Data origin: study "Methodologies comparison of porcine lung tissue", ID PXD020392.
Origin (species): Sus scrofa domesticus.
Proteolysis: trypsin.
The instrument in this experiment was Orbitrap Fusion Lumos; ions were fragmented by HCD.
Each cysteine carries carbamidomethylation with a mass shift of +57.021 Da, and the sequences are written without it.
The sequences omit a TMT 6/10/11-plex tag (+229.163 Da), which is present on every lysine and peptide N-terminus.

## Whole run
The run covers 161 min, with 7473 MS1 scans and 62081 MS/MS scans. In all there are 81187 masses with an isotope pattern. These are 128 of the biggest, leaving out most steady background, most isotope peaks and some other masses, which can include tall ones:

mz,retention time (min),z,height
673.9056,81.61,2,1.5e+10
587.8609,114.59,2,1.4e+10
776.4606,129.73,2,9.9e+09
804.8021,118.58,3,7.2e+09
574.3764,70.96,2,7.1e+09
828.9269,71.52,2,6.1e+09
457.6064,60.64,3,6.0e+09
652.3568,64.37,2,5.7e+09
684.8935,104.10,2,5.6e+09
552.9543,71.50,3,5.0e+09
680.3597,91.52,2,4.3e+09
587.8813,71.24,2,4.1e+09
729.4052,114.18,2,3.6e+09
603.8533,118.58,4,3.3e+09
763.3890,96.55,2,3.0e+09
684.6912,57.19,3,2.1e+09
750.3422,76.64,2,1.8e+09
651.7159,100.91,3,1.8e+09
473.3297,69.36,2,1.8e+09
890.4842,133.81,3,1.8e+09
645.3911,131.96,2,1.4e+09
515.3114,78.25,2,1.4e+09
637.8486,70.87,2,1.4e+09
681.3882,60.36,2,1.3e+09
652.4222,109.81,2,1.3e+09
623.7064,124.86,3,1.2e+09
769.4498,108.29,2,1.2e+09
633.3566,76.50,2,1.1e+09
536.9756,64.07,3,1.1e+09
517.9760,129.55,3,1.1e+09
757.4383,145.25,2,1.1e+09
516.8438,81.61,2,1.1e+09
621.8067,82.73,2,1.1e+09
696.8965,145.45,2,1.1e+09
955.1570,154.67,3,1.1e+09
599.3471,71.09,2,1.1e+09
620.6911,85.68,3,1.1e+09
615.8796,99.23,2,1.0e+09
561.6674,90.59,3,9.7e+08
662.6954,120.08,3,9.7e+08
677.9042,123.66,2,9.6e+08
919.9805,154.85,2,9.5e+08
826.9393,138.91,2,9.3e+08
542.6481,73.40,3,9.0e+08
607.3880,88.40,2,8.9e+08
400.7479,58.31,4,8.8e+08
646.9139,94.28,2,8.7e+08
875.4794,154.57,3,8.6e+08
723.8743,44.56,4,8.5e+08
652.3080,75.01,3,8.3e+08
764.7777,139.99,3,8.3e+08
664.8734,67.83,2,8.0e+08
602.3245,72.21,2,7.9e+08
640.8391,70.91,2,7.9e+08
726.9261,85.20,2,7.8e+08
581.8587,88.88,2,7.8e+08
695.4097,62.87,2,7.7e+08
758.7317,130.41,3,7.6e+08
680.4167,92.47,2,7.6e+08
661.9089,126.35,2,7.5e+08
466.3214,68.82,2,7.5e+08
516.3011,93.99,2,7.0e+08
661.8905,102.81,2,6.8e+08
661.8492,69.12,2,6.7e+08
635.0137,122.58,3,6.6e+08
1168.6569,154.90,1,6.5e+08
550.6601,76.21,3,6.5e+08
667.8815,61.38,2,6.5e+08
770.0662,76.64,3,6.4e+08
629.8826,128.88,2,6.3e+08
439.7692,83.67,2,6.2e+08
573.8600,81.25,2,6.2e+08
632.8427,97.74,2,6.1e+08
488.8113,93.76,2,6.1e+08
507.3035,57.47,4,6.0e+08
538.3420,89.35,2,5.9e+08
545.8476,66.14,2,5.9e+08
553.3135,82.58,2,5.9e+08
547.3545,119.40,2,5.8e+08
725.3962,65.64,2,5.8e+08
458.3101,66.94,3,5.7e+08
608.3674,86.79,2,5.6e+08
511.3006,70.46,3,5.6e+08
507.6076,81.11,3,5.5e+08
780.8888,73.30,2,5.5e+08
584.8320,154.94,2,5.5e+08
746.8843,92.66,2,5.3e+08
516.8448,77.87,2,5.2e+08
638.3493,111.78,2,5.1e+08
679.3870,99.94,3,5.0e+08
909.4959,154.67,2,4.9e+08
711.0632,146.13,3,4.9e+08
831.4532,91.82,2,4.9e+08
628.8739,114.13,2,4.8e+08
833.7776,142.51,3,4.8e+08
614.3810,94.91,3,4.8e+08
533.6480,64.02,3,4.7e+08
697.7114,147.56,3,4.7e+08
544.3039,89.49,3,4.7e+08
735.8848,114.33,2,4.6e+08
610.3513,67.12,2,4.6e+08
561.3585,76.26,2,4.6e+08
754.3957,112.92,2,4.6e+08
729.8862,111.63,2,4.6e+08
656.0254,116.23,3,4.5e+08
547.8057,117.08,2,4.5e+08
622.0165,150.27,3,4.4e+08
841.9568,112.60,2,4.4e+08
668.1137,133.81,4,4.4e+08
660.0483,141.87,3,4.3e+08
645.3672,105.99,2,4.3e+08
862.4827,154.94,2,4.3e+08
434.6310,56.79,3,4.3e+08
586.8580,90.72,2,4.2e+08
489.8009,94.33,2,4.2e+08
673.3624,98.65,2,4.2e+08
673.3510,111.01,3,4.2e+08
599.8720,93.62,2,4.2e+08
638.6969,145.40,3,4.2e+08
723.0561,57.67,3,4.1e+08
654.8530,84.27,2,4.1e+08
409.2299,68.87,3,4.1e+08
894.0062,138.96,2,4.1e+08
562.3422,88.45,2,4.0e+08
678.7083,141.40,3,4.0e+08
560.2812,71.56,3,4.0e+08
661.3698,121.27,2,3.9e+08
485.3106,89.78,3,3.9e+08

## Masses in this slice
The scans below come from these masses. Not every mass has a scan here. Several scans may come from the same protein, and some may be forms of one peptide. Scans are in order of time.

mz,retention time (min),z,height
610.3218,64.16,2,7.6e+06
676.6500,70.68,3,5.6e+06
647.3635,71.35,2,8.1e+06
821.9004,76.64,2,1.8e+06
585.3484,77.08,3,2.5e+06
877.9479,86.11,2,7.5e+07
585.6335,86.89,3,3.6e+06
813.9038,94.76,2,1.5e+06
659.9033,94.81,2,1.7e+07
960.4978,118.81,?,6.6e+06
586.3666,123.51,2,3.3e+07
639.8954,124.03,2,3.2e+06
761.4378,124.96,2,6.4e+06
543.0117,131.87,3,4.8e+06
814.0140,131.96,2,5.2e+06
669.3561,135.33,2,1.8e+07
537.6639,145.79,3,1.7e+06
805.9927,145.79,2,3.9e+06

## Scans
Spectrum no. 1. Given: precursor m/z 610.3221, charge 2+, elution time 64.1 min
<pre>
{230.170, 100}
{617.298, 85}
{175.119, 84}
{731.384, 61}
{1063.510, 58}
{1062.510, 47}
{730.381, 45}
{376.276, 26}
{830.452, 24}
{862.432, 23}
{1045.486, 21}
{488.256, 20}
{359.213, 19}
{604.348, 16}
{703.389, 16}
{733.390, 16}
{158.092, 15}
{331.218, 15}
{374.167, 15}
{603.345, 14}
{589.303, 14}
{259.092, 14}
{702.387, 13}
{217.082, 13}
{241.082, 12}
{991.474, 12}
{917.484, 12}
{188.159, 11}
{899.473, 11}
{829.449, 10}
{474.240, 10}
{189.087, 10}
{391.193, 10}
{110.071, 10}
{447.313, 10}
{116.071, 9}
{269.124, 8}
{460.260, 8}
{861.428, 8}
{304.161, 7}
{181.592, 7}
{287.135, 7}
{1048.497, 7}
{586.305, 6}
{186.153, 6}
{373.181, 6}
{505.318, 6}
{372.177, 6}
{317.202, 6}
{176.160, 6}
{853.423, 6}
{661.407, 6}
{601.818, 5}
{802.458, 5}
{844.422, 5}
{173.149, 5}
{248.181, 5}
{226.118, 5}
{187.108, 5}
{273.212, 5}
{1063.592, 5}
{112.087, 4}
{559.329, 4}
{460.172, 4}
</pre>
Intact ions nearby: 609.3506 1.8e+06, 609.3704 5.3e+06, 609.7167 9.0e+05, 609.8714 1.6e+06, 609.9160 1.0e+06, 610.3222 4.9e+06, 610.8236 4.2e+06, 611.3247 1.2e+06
Fragment assignments:
ion	m/z
y1 +R	175.119
y2 +E	304.161
y3 +S	391.193
y5 +LV	603.345
y7 +EE	861.428
b1 +E	359.213
b2 +E	488.256
b3 +E	617.298
b4 +L	730.381
b5 +V	829.449
y1-17	158.092
y2-17	287.135
y3-18	373.181
y3-17	374.167
a1	331.218
a2	460.260
a3	589.303
a4	702.387
int EEL	372.177
immonium R-17	112.087
whole tag	230.170
Candidate sequences: {"EEELVSER": "firm, 99%"}

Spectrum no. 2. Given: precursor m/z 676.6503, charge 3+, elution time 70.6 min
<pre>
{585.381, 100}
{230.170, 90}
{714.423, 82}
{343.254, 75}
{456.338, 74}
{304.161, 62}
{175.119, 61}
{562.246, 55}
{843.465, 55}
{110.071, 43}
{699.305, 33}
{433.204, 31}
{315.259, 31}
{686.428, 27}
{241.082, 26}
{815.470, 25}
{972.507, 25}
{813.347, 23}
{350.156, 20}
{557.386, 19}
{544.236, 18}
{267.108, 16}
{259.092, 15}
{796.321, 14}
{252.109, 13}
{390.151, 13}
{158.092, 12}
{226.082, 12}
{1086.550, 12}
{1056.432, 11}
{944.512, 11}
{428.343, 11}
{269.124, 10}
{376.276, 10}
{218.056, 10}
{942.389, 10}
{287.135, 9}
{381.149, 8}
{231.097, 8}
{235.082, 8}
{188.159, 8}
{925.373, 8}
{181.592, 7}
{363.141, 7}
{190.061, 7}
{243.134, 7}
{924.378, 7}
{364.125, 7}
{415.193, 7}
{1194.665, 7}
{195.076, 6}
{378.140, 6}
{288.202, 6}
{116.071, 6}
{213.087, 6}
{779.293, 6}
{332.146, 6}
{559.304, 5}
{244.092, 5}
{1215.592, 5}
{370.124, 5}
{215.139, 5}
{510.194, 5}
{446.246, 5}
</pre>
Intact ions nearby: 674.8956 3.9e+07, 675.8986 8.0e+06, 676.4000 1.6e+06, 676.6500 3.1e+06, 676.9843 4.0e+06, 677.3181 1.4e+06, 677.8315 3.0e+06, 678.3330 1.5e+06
Fragment assignments:
ion	m/z
y1 +R	175.119
y2 +E	304.161
y3 +E	433.204
y4 +E	562.246
y5 +H	699.305
y5^2+	350.156
y6 +N	813.347
y7 +E	942.389
y8 +N	1056.432
b1 +L	343.254
b2 +L	456.338
b3 +E	585.381
b4 +E	714.423
b5 +E	843.465
b6 +E	972.507
b7 +N	1086.550
b8 +E	1215.592
y1-17	158.092
y2-17	287.135
y3-18	415.193
y4-18	544.236
y6-17	796.321
y7-18	924.378
a1	315.259
a2	428.343
a3	557.386
a4	686.428
a5	815.470
a6	944.512
int LE-28	215.139
int EN-18	226.082
int EE-28	231.097
int EE-18	241.082
int LE	243.134
int EN	244.092
int NH	252.109
int EE	259.092
int HE	267.108
int ENH-18	363.141
int ENH	381.149
int ENHE	510.194
immonium H	110.071
whole tag	230.170
y7-18 isotope	925.373
Candidate sequences: {"LLEEEENENHEEER": "firm, 99%"}

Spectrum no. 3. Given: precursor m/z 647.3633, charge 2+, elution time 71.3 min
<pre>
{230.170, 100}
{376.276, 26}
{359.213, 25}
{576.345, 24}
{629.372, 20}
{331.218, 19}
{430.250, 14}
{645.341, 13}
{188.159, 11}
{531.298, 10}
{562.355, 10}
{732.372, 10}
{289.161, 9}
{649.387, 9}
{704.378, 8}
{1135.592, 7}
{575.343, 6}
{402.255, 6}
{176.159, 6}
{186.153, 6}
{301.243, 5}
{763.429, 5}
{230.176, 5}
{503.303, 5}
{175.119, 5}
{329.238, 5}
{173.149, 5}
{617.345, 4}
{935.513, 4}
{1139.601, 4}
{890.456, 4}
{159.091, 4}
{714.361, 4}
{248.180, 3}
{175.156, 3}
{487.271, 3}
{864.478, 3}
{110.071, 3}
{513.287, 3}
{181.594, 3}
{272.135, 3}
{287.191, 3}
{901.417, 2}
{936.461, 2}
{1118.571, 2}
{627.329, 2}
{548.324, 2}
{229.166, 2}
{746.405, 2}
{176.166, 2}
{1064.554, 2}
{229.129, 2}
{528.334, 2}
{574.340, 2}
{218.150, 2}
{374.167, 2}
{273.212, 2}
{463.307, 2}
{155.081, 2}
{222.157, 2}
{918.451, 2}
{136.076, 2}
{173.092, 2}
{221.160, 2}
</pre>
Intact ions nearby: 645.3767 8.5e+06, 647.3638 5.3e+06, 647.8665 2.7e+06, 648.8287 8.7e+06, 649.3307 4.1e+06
Fragment assignments:
ion	m/z
y1 +K	376.276
y2 +W	562.355
y3 +S	649.387
y4 +N	763.429
y5 +T	864.478
y6 +A	935.513
b1 +E	359.213
b2 +A	430.250
b3 +T	531.298
b4 +N	645.341
b5 +S	732.372
b6 +W	918.451
y4-17	746.405
b3-18	513.287
b4-18	627.329
b5-18	714.361
b6-17	901.417
a1	331.218
a2	402.255
a3	503.303
a4	617.345
a5	704.378
a6	890.456
int ATNS	374.167
immonium W	159.091
whole tag	230.170
Candidate sequences: {"EATNSWK": "firm, 99%"}

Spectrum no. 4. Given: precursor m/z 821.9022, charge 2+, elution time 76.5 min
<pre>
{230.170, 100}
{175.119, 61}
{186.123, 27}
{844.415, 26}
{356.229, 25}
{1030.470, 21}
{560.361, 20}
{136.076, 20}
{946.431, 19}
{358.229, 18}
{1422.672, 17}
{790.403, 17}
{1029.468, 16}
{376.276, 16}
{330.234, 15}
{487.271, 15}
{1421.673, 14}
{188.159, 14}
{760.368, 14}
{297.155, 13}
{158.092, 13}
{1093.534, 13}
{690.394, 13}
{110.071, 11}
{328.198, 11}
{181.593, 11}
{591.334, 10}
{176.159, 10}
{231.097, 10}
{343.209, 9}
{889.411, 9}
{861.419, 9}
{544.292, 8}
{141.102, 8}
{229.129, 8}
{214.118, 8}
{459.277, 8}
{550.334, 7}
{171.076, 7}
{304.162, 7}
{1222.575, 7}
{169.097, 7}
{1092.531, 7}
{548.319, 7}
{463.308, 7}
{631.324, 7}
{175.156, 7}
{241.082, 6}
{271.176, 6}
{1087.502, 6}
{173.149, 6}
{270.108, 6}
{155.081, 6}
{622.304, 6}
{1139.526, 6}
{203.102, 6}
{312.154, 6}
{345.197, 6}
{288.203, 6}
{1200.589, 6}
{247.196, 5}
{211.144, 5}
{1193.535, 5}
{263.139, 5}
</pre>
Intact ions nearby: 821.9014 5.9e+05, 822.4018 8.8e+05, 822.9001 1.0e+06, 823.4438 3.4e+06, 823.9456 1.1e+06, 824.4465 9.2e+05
Fragment assignments:
ion	m/z
y1 +R	175.119
y2 +L	288.203
y4 +YV	550.334
b1 +Q	358.229
b2 +E	487.271
b3 +G	544.292
b4 +S	631.324
b5 +E	760.368
b6 +E	889.411
b7 +G	946.431
y1-17	158.092
y2-17	271.176
y6-64	690.394
y10-64	1092.531
b8-64	1029.468
a1	330.234
a2	459.277
a6	861.419
immonium Y	136.076
whole tag	230.170
b8-64 isotope	1030.470
Candidate sequences: {"QEGSEEGM[Oxidation]YVLR": "firm, 99%"}

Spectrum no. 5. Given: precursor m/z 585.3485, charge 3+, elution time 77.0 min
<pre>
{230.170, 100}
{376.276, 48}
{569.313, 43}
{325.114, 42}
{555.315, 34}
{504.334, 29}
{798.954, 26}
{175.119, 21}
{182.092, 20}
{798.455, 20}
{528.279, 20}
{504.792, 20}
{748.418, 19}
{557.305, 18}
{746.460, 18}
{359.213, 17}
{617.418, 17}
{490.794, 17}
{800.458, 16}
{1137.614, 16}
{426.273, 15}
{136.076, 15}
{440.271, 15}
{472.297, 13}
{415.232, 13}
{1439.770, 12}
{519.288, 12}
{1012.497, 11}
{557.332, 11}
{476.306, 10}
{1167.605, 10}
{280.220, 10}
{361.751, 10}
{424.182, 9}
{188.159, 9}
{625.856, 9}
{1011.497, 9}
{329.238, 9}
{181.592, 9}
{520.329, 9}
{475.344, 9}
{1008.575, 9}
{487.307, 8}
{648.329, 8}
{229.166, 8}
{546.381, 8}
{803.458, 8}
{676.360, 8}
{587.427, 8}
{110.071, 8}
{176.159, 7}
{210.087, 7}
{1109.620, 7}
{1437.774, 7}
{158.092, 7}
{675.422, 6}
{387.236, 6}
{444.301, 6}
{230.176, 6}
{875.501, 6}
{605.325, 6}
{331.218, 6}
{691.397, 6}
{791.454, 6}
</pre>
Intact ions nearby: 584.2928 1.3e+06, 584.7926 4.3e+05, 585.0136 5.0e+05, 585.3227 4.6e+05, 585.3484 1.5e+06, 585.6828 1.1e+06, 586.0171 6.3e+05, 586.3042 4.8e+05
Fragment assignments:
ion	m/z
y1 +K	376.276
y2 +Q	504.334
y7	1167.605
b1 +K	587.427
b6^2+	625.856
y2-17	487.307
immonium Y	136.076
whole tag	230.170
Candidate sequences: {"KYLEEEQK": "speculative, 30%", "something else": "fair, 70%"}
Looks chimeric with: VFSQGAASQEGTVSR (3+, m/z 584.97): y1 175.119, b2 476.306, y5 519.288, y6 648.329, b4 691.397, b5 748.418

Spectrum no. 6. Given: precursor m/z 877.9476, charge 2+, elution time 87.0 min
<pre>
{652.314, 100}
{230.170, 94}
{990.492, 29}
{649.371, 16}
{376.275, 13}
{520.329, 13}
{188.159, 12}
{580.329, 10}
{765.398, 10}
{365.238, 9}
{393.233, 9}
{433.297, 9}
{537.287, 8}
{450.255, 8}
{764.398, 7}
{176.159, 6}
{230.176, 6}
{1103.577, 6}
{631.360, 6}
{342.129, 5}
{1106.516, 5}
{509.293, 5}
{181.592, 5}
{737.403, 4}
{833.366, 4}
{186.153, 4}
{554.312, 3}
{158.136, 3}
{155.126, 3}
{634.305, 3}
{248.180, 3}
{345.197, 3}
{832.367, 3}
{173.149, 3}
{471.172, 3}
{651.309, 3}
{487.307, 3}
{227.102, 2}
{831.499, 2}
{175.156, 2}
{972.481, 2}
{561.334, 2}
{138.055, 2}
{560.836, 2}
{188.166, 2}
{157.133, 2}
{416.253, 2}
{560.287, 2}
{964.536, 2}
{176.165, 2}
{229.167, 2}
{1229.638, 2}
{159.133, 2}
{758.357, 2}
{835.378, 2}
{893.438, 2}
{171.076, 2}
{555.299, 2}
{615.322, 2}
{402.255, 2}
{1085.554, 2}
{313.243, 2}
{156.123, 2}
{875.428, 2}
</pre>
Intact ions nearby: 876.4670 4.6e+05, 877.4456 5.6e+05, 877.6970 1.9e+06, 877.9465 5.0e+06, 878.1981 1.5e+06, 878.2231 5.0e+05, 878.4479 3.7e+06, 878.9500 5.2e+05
Fragment assignments:
ion	m/z
y1 +K	376.275
y2 +G	433.297
y3 +S	520.329
y4 +E	649.371
y5 +D	764.398
y6 +E	893.438
y7 +P	990.492
y8 +I	1103.577
b1 +Y	393.233
b2 +G	450.255
b3 +S	537.287
b4 +D	652.314
b5 +I	765.398
b8 +PED	1106.516
y4-18	631.360
y6-18	875.428
y7-18	972.481
b4-18	634.305
a1	365.238
a3	509.293
a5	737.403
int PE	227.102
int PED	342.129
int PEDE	471.172
whole tag	230.170
Candidate sequences: {"YGSDIPEDESGK": "firm, 99%"}

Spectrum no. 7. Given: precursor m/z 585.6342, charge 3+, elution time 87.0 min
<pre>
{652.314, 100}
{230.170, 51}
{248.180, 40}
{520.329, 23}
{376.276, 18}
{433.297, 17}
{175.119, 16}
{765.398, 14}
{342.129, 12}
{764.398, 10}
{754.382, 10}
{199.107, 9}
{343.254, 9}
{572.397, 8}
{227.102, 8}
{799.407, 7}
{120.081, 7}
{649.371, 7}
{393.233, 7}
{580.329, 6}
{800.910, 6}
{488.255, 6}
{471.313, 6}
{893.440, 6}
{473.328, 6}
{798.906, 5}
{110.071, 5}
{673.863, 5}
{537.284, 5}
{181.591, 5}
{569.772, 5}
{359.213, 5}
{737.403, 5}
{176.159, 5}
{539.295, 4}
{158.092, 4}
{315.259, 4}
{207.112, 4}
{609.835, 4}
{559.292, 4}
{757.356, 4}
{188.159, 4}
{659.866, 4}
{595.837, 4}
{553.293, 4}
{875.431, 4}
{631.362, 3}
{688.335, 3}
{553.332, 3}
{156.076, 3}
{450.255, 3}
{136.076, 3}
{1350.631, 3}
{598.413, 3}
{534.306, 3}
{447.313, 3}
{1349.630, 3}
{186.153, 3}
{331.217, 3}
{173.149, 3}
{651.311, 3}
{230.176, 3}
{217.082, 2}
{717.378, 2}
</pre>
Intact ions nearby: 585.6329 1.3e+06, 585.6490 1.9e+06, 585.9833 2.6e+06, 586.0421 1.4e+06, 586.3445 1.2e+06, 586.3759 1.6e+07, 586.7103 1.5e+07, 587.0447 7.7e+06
The same neutral mass as scan 6, in a different charge state and at about the same time. Recurring here: that scan's b4, b5, y1, y2, y3, y4, y5 and y6.
Fragment assignments:
ion	m/z
y1 +K	376.276
y2 +G	433.297
y3 +S	520.329
y4 +E	649.371
y5 +D	764.398
y6 +E	893.440
b1 +Y	393.233
b2 +G	450.255
b3 +S	537.284
b4 +D	652.314
b5 +I	765.398
y4-18	631.362
y6-18	875.431
a5	737.403
int PED	342.129
immonium Y	136.076
whole tag	230.170
Candidate sequences: {"YGSDIPEDESGK": "firm, 99%"}

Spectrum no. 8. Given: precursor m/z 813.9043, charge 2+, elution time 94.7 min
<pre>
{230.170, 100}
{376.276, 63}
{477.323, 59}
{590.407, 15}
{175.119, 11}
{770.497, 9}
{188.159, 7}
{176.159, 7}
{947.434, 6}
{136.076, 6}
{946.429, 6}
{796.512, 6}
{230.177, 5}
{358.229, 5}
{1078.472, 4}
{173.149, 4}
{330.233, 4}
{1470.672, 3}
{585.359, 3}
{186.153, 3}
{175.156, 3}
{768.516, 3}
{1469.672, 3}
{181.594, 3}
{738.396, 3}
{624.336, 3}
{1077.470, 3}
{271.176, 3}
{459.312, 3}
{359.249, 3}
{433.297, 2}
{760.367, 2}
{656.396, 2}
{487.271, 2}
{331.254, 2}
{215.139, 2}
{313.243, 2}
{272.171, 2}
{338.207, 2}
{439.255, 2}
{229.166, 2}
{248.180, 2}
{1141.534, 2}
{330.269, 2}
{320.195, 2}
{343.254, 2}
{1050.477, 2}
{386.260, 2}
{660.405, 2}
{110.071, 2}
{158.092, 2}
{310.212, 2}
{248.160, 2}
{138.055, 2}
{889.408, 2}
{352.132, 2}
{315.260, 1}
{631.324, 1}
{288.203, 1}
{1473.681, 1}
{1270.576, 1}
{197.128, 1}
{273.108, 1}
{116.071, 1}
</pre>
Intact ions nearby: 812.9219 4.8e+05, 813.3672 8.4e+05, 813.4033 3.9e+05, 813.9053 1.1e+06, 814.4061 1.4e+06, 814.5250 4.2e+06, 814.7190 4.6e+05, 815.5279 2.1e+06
Against scan 4, the neutral mass is about 16.00 Da lighter. Recurring here: scan 4's b1, b2, b4, b5, b6, b7, y1 and y2.
Fragment assignments:
ion	m/z
y1 +R	175.119
y2 +L	288.203
y6	738.396
b1 +Q	358.229
b2 +E	487.271
b4 +GS	631.324
b5 +E	760.367
b6 +E	889.408
b7 +G	946.429
b8 +M	1077.470
y1-17	158.092
y2-17	271.176
a1	330.233
immonium Y	136.076
whole tag	230.170
b7 isotope	947.434
Candidate sequences: {"QEGSEEGMYVLR": "good, 90%"}

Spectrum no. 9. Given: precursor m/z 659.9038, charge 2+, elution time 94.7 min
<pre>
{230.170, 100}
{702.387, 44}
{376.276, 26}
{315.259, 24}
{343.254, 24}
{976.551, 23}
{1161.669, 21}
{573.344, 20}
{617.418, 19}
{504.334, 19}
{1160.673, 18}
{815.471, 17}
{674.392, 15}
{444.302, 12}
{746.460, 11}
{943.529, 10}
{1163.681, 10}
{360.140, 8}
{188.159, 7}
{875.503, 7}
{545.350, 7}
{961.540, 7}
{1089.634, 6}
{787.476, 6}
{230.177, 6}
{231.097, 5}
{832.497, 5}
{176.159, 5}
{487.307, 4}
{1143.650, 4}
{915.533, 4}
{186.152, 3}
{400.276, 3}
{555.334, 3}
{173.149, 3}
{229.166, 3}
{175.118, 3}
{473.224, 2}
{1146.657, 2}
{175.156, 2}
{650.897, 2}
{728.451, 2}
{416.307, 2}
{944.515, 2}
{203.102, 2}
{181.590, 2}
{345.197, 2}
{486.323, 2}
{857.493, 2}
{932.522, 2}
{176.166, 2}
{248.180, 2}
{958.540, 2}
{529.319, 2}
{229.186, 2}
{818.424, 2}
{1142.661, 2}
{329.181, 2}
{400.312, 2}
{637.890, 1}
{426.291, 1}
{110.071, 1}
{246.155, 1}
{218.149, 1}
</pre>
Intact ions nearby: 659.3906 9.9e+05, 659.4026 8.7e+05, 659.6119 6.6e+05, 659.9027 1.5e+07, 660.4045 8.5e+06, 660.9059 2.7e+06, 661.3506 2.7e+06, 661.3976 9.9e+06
Fragment assignments:
ion	m/z
y1 +K	376.276
y2 +Q	504.334
y3 +L	617.418
y4 +E	746.460
y5 +E	875.503
y6 +T	976.551
b1 +I	343.254
b2 +T	444.302
b3 +E	573.344
b4 +E	702.387
b5 +L	815.471
b6 +Q	943.529
y2-18	486.323
y2-17	487.307
y4-18	728.451
y5-18	857.493
y6-18	958.540
b2-18	426.291
b3-18	555.334
a1	315.259
a2	416.307
a3	545.350
a4	674.392
a5	787.476
a6	915.533
parent-18^2+	650.897
int TE-28	203.102
int TE	231.097
int TEE	360.140
int TEEL	473.224
whole tag	230.170
Candidate sequences: {"ITEELQK": "tentative, 55%", "LTEELQK": "tentative, 45%"}
Leucine and isoleucine cannot be told apart here.

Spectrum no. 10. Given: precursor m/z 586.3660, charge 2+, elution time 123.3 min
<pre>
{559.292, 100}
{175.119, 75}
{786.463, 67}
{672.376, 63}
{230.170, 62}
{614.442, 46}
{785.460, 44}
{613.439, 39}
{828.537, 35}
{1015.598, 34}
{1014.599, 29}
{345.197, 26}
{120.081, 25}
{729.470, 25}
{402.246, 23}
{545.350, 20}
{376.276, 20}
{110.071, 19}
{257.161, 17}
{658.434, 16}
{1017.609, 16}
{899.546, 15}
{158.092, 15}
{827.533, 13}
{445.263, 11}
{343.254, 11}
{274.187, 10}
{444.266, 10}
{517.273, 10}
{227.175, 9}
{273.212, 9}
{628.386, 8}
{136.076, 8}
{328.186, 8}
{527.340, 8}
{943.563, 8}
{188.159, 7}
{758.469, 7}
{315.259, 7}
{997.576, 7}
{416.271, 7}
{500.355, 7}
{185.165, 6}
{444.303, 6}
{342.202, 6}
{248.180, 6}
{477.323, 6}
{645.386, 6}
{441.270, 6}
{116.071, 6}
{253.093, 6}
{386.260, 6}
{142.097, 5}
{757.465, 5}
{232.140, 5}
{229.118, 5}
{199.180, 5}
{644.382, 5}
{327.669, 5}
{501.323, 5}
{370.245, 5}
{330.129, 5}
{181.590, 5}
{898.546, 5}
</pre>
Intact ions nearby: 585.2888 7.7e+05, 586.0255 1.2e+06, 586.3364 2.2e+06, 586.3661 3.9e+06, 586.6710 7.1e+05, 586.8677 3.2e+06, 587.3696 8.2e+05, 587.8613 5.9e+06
Fragment assignments:
ion	m/z
y1 +R	175.119
y2 +V	274.187
y4 +LI	500.355
y5 +I	613.439
y7 +VD	827.533
b1 +D	345.197
b2 +V	444.266
b3 +D	559.292
b4 +I	672.376
b5 +L	785.460
b6 +I	898.546
y1-17	158.092
y2-17	257.161
y3-17	370.245
a2	416.271
a4	644.382
a5	757.465
int VDI	328.186
int DIL	342.202
int VDIL	441.270
whole tag	230.170
Candidate sequences: {"DVDILIVR": "firm, 99%"}

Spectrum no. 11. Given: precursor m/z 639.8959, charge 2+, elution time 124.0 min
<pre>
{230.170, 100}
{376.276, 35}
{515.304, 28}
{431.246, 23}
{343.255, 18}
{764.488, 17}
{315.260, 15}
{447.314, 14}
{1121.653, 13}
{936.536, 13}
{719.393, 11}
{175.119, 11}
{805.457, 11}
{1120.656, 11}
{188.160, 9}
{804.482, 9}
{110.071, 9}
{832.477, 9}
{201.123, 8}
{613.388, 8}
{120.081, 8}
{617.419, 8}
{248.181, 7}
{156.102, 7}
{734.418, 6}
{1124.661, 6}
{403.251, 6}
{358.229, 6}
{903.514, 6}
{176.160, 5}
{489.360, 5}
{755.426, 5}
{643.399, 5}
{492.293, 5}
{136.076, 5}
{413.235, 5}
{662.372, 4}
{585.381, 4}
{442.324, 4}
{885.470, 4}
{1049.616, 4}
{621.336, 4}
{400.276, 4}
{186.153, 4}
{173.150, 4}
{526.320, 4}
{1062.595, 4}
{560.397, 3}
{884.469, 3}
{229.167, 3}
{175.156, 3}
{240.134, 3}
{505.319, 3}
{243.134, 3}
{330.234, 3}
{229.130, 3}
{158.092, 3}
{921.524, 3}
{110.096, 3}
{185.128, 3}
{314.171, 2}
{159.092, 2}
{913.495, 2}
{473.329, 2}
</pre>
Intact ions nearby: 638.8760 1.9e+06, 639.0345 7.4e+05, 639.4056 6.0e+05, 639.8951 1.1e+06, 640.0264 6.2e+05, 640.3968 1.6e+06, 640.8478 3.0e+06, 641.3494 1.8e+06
Fragment assignments:
ion	m/z
y1 +K	376.276
y2 +A	447.314
y3 +L	560.397
y4 +G	617.419
y5 +F	764.488
y7 +GD	936.536
b1 +I	343.255
b2 +G	400.276
b3 +D	515.304
b4 +F	662.372
b5 +G	719.393
b6 +L	832.477
b7 +A	903.514
a1	315.260
a6	804.482
immonium F	120.081
whole tag	230.170
Candidate sequences: {"IGDFGLAK": "firm, 99%"}

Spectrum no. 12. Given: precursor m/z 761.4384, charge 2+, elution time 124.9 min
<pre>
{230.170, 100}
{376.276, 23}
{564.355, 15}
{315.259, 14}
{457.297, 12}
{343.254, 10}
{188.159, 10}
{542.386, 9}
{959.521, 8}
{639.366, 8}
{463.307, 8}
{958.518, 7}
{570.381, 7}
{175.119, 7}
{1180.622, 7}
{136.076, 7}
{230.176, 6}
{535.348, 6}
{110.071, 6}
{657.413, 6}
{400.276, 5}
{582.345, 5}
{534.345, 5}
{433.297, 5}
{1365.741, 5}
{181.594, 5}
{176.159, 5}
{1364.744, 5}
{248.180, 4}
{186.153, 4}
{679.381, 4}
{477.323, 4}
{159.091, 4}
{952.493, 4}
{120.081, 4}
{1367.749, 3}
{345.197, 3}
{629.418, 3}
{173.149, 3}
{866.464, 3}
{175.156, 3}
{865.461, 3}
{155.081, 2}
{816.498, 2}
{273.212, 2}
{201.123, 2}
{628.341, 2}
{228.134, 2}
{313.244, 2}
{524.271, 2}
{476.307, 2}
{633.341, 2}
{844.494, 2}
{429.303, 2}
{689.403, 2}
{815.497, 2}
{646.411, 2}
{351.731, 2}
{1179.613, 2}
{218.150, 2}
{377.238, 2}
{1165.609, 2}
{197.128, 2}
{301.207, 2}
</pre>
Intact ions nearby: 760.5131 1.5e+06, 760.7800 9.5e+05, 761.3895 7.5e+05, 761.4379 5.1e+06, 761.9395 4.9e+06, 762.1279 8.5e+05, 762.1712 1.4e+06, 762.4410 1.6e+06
Fragment assignments:
ion	m/z
y1 +K	376.276
y2 +S	463.307
y3 +T	564.355
y4 +D	679.381
y5 +W	865.461
y6 +S	952.493
y9 +GGL	1179.613
b1 +I	343.254
b2 +G	400.276
b3 +G	457.297
b4 +L	570.381
b5 +S	657.413
b7 +WD	958.518
a1	315.259
a3	429.303
a4	542.386
a5	629.418
int GGL	228.134
immonium W	159.091
whole tag	230.170
y5 isotope	866.464
b7 isotope	959.521
Candidate sequences: {"IGGLSWDTSK": "firm, 99%"}

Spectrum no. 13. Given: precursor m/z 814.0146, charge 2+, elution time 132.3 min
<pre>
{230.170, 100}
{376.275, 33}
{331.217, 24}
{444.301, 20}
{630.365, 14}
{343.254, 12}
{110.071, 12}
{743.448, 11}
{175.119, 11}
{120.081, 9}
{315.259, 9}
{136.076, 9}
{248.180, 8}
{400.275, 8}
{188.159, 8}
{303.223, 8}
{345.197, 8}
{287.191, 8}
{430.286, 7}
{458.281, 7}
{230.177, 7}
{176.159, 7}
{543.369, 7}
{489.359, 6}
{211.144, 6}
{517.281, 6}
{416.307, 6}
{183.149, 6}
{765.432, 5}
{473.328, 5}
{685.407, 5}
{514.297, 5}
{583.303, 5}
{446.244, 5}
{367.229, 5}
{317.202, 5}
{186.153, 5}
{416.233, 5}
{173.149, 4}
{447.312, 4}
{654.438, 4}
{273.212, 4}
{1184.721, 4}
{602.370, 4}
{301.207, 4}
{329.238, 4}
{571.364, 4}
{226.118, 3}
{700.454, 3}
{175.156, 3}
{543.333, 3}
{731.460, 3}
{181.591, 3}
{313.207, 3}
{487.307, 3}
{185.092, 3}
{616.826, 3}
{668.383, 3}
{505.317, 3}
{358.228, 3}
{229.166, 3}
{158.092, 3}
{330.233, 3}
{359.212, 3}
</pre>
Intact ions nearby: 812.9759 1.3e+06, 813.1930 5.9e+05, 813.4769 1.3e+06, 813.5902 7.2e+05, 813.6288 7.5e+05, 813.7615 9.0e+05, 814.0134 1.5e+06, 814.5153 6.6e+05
Fragment assignments:
ion	m/z
y1 +K	376.275
y2 +I	489.359
y4 +NQ	731.460
b1 +T	331.217
b2 +L	444.301
b4 +PL	654.438
a1	303.223
a2	416.307
whole tag	230.170
Candidate sequences: {"TLPLLENQIK": "firm, 99%"}

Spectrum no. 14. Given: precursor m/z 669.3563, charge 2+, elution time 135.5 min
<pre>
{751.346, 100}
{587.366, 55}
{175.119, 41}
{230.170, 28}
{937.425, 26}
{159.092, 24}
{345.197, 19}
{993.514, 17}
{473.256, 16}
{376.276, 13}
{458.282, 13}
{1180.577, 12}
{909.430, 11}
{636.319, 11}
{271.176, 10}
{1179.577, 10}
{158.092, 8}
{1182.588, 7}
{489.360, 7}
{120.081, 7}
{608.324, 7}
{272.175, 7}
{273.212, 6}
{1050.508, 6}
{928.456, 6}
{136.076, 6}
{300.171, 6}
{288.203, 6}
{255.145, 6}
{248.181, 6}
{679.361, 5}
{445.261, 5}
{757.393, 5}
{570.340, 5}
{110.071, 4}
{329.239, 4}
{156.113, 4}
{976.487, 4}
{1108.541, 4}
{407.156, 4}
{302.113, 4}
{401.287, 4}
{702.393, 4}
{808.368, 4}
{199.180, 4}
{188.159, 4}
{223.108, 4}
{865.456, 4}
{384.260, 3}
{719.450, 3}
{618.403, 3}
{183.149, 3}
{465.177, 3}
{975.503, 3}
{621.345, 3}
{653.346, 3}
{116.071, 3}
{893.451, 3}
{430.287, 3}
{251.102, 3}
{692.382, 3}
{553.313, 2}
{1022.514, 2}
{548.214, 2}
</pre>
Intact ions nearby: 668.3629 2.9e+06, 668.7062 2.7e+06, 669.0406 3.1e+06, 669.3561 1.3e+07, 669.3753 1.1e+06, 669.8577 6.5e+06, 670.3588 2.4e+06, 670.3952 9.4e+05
Fragment assignments:
ion	m/z
y1 +R	175.119
y2 +L	288.203
y3 +L	401.287
y4 +W	587.366
y5 +D	702.393
y6 +Y	865.456
y7 +Q	993.514
b1 +D	345.197
b2 +Q	473.256
b3 +Y	636.319
b4 +D	751.346
b5 +W	937.425
b6 +L	1050.508
y1-17	158.092
y2-17	271.176
y3-17	384.260
y4-17	570.340
y7-18	975.503
y7-17	976.487
a2	445.261
a3	608.324
a5	909.430
a6	1022.514
int WL-28	272.175
int WL	300.171
int DW	302.113
int QYD	407.156
int YDW	465.177
immonium Y	136.076
immonium W	159.092
whole tag	230.170
Candidate sequences: {"DQYDWLLR": "firm, 99%"}
Looks chimeric with: VEPSDNGPLFTELK (3+, m/z 668.71): y1 376.276, b2 458.282, y2 489.360, y3 618.403, y4 719.450, b5 757.393, b7 928.456

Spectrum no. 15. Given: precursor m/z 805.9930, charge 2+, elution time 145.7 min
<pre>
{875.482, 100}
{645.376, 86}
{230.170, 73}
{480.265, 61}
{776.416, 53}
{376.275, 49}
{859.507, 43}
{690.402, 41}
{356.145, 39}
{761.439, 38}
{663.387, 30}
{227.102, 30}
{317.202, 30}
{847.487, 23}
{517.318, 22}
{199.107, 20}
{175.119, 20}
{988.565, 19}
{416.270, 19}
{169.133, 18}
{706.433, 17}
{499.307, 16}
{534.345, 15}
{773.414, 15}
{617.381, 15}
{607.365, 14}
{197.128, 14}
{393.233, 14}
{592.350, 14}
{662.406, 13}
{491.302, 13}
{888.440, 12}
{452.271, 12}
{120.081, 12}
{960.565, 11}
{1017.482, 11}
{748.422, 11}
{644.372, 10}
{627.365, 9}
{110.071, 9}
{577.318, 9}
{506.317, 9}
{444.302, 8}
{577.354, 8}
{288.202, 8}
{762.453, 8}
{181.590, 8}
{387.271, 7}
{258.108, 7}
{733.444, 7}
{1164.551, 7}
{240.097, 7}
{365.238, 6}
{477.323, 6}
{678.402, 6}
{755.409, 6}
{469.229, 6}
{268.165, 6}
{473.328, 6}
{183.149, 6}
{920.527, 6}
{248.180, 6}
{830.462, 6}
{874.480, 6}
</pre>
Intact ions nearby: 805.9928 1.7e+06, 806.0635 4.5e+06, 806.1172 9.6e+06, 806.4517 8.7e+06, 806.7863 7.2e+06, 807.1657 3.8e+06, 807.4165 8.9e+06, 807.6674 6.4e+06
Fragment assignments:
ion	m/z
y1 +K	376.275
y2 +T	477.323
b1 +Y	393.233
b2 +L	506.317
b3 +A	577.354
b4 +T	678.402
b6 +LE	920.527
a1	365.238
whole tag	230.170
Candidate sequences: {"YLATLETLTK": "good, 90%"}
Looks chimeric with: SVTQMVMGSTFEDEQEVIR (3+, m/z 805.73): y1 175.119, y2 288.202, y3 387.271, b2 416.270, b3 517.318, y5 644.372, b4 645.376, y6 773.414, b5 776.416, b6 875.482, y7 888.440, y8 1017.482, y9 1164.551

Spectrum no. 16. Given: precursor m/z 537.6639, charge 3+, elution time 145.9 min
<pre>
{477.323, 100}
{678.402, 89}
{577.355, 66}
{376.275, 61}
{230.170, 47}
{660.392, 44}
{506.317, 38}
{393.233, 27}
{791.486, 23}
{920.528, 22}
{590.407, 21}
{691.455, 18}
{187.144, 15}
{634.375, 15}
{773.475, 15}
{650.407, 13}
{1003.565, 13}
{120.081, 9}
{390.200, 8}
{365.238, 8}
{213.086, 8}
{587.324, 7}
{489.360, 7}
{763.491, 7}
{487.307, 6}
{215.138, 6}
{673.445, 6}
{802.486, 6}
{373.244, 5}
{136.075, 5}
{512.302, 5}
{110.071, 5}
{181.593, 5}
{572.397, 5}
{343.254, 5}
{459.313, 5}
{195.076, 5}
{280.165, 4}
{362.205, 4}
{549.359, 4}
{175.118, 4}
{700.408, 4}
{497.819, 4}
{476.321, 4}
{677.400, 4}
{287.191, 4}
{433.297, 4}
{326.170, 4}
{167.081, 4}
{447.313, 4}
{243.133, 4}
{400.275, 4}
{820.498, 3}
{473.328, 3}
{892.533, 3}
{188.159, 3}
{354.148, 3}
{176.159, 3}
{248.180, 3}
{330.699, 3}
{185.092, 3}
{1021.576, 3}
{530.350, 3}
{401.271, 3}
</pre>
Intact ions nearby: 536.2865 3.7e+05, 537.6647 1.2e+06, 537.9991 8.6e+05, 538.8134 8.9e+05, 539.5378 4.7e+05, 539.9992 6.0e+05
Same neutral mass as scan 15, in a different charge state and at about the same time. Recurring here: scan 15's b1, b2, b3, b4, b6, y1 and y2.
Fragment assignments:
ion	m/z
y1 +K	376.275
y2 +T	477.323
y3 +L	590.407
y4 +T	691.455
y5 +E	820.498
b1 +Y	393.233
b2 +L	506.317
b3 +A	577.355
b4 +T	678.402
b5 +L	791.486
b6 +E	920.528
b7 +T	1021.576
y2-18	459.313
y3-18	572.397
y3-17^2+	287.191
y4-18	673.445
y5-18	802.486
b4-18	660.392
b5-18	773.475
b7-18	1003.565
a1	365.238
a3	549.359
a4	650.407
a5	763.491
a6	892.533
int TL-28	187.144
int TL	215.138
int LE	243.133
immonium Y	136.075
whole tag	230.170
Candidate sequences: {"YLATLETLTK": "firm, 99%"}

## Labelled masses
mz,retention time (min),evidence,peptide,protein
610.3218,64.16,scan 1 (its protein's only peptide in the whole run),EEELVSER,ABCD1 (rests on one peptide)
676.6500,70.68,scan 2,LLEEEENENHEEER,FAM111B
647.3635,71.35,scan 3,EATNSWK,FAM111B
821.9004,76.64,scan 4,QEGSEEGM[Oxidation]YVLR,JAK1
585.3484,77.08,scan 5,KYLEEEQK (only a guess),"FAM111B, if the peptide is right"
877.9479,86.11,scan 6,YGSDIPEDESGK,MX1
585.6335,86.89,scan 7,YGSDIPEDESGK,MX1
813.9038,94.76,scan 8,QEGSEEGMYVLR,JAK1
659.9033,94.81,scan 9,ITEELQK (I or L uncertain),MX1
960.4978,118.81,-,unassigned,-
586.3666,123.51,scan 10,DVDILIVR,Isocitric dehydrogenase subunit gamma (A0A8D0V275)
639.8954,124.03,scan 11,IGDFGLAK,a variant or close relative of JAK1
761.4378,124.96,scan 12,IGGLSWDTSK,HNRNPDL
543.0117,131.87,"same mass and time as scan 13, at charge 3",TLPLLENQIK,MX1
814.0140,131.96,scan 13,TLPLLENQIK,MX1
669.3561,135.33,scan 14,DQYDWLLR,MX1
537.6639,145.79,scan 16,YLATLETLTK,JAK1
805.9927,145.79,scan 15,YLATLETLTK,JAK1

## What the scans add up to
- Scans 2 and 3: 2 peptides of FAM111 trypsin like peptidase B (FAM111B, A0A8D1R563). These scans cover residues 380-386 and 701-714 of its 732 residues. Scan 5 may belong here too.
- Scans 4, 8, 11, 15 and 16: 3 peptides of Tyrosine-protein kinase (JAK1, A0A8D1IC11) or of its close relatives.
- Scans 6, 7, 9, 13 and 14: 4 peptides of Interferon-induced GTP-binding protein Mx1 (MX1, P27594). These scans cover residues 339-348, 354-372 and 625-632 of its 663 residues.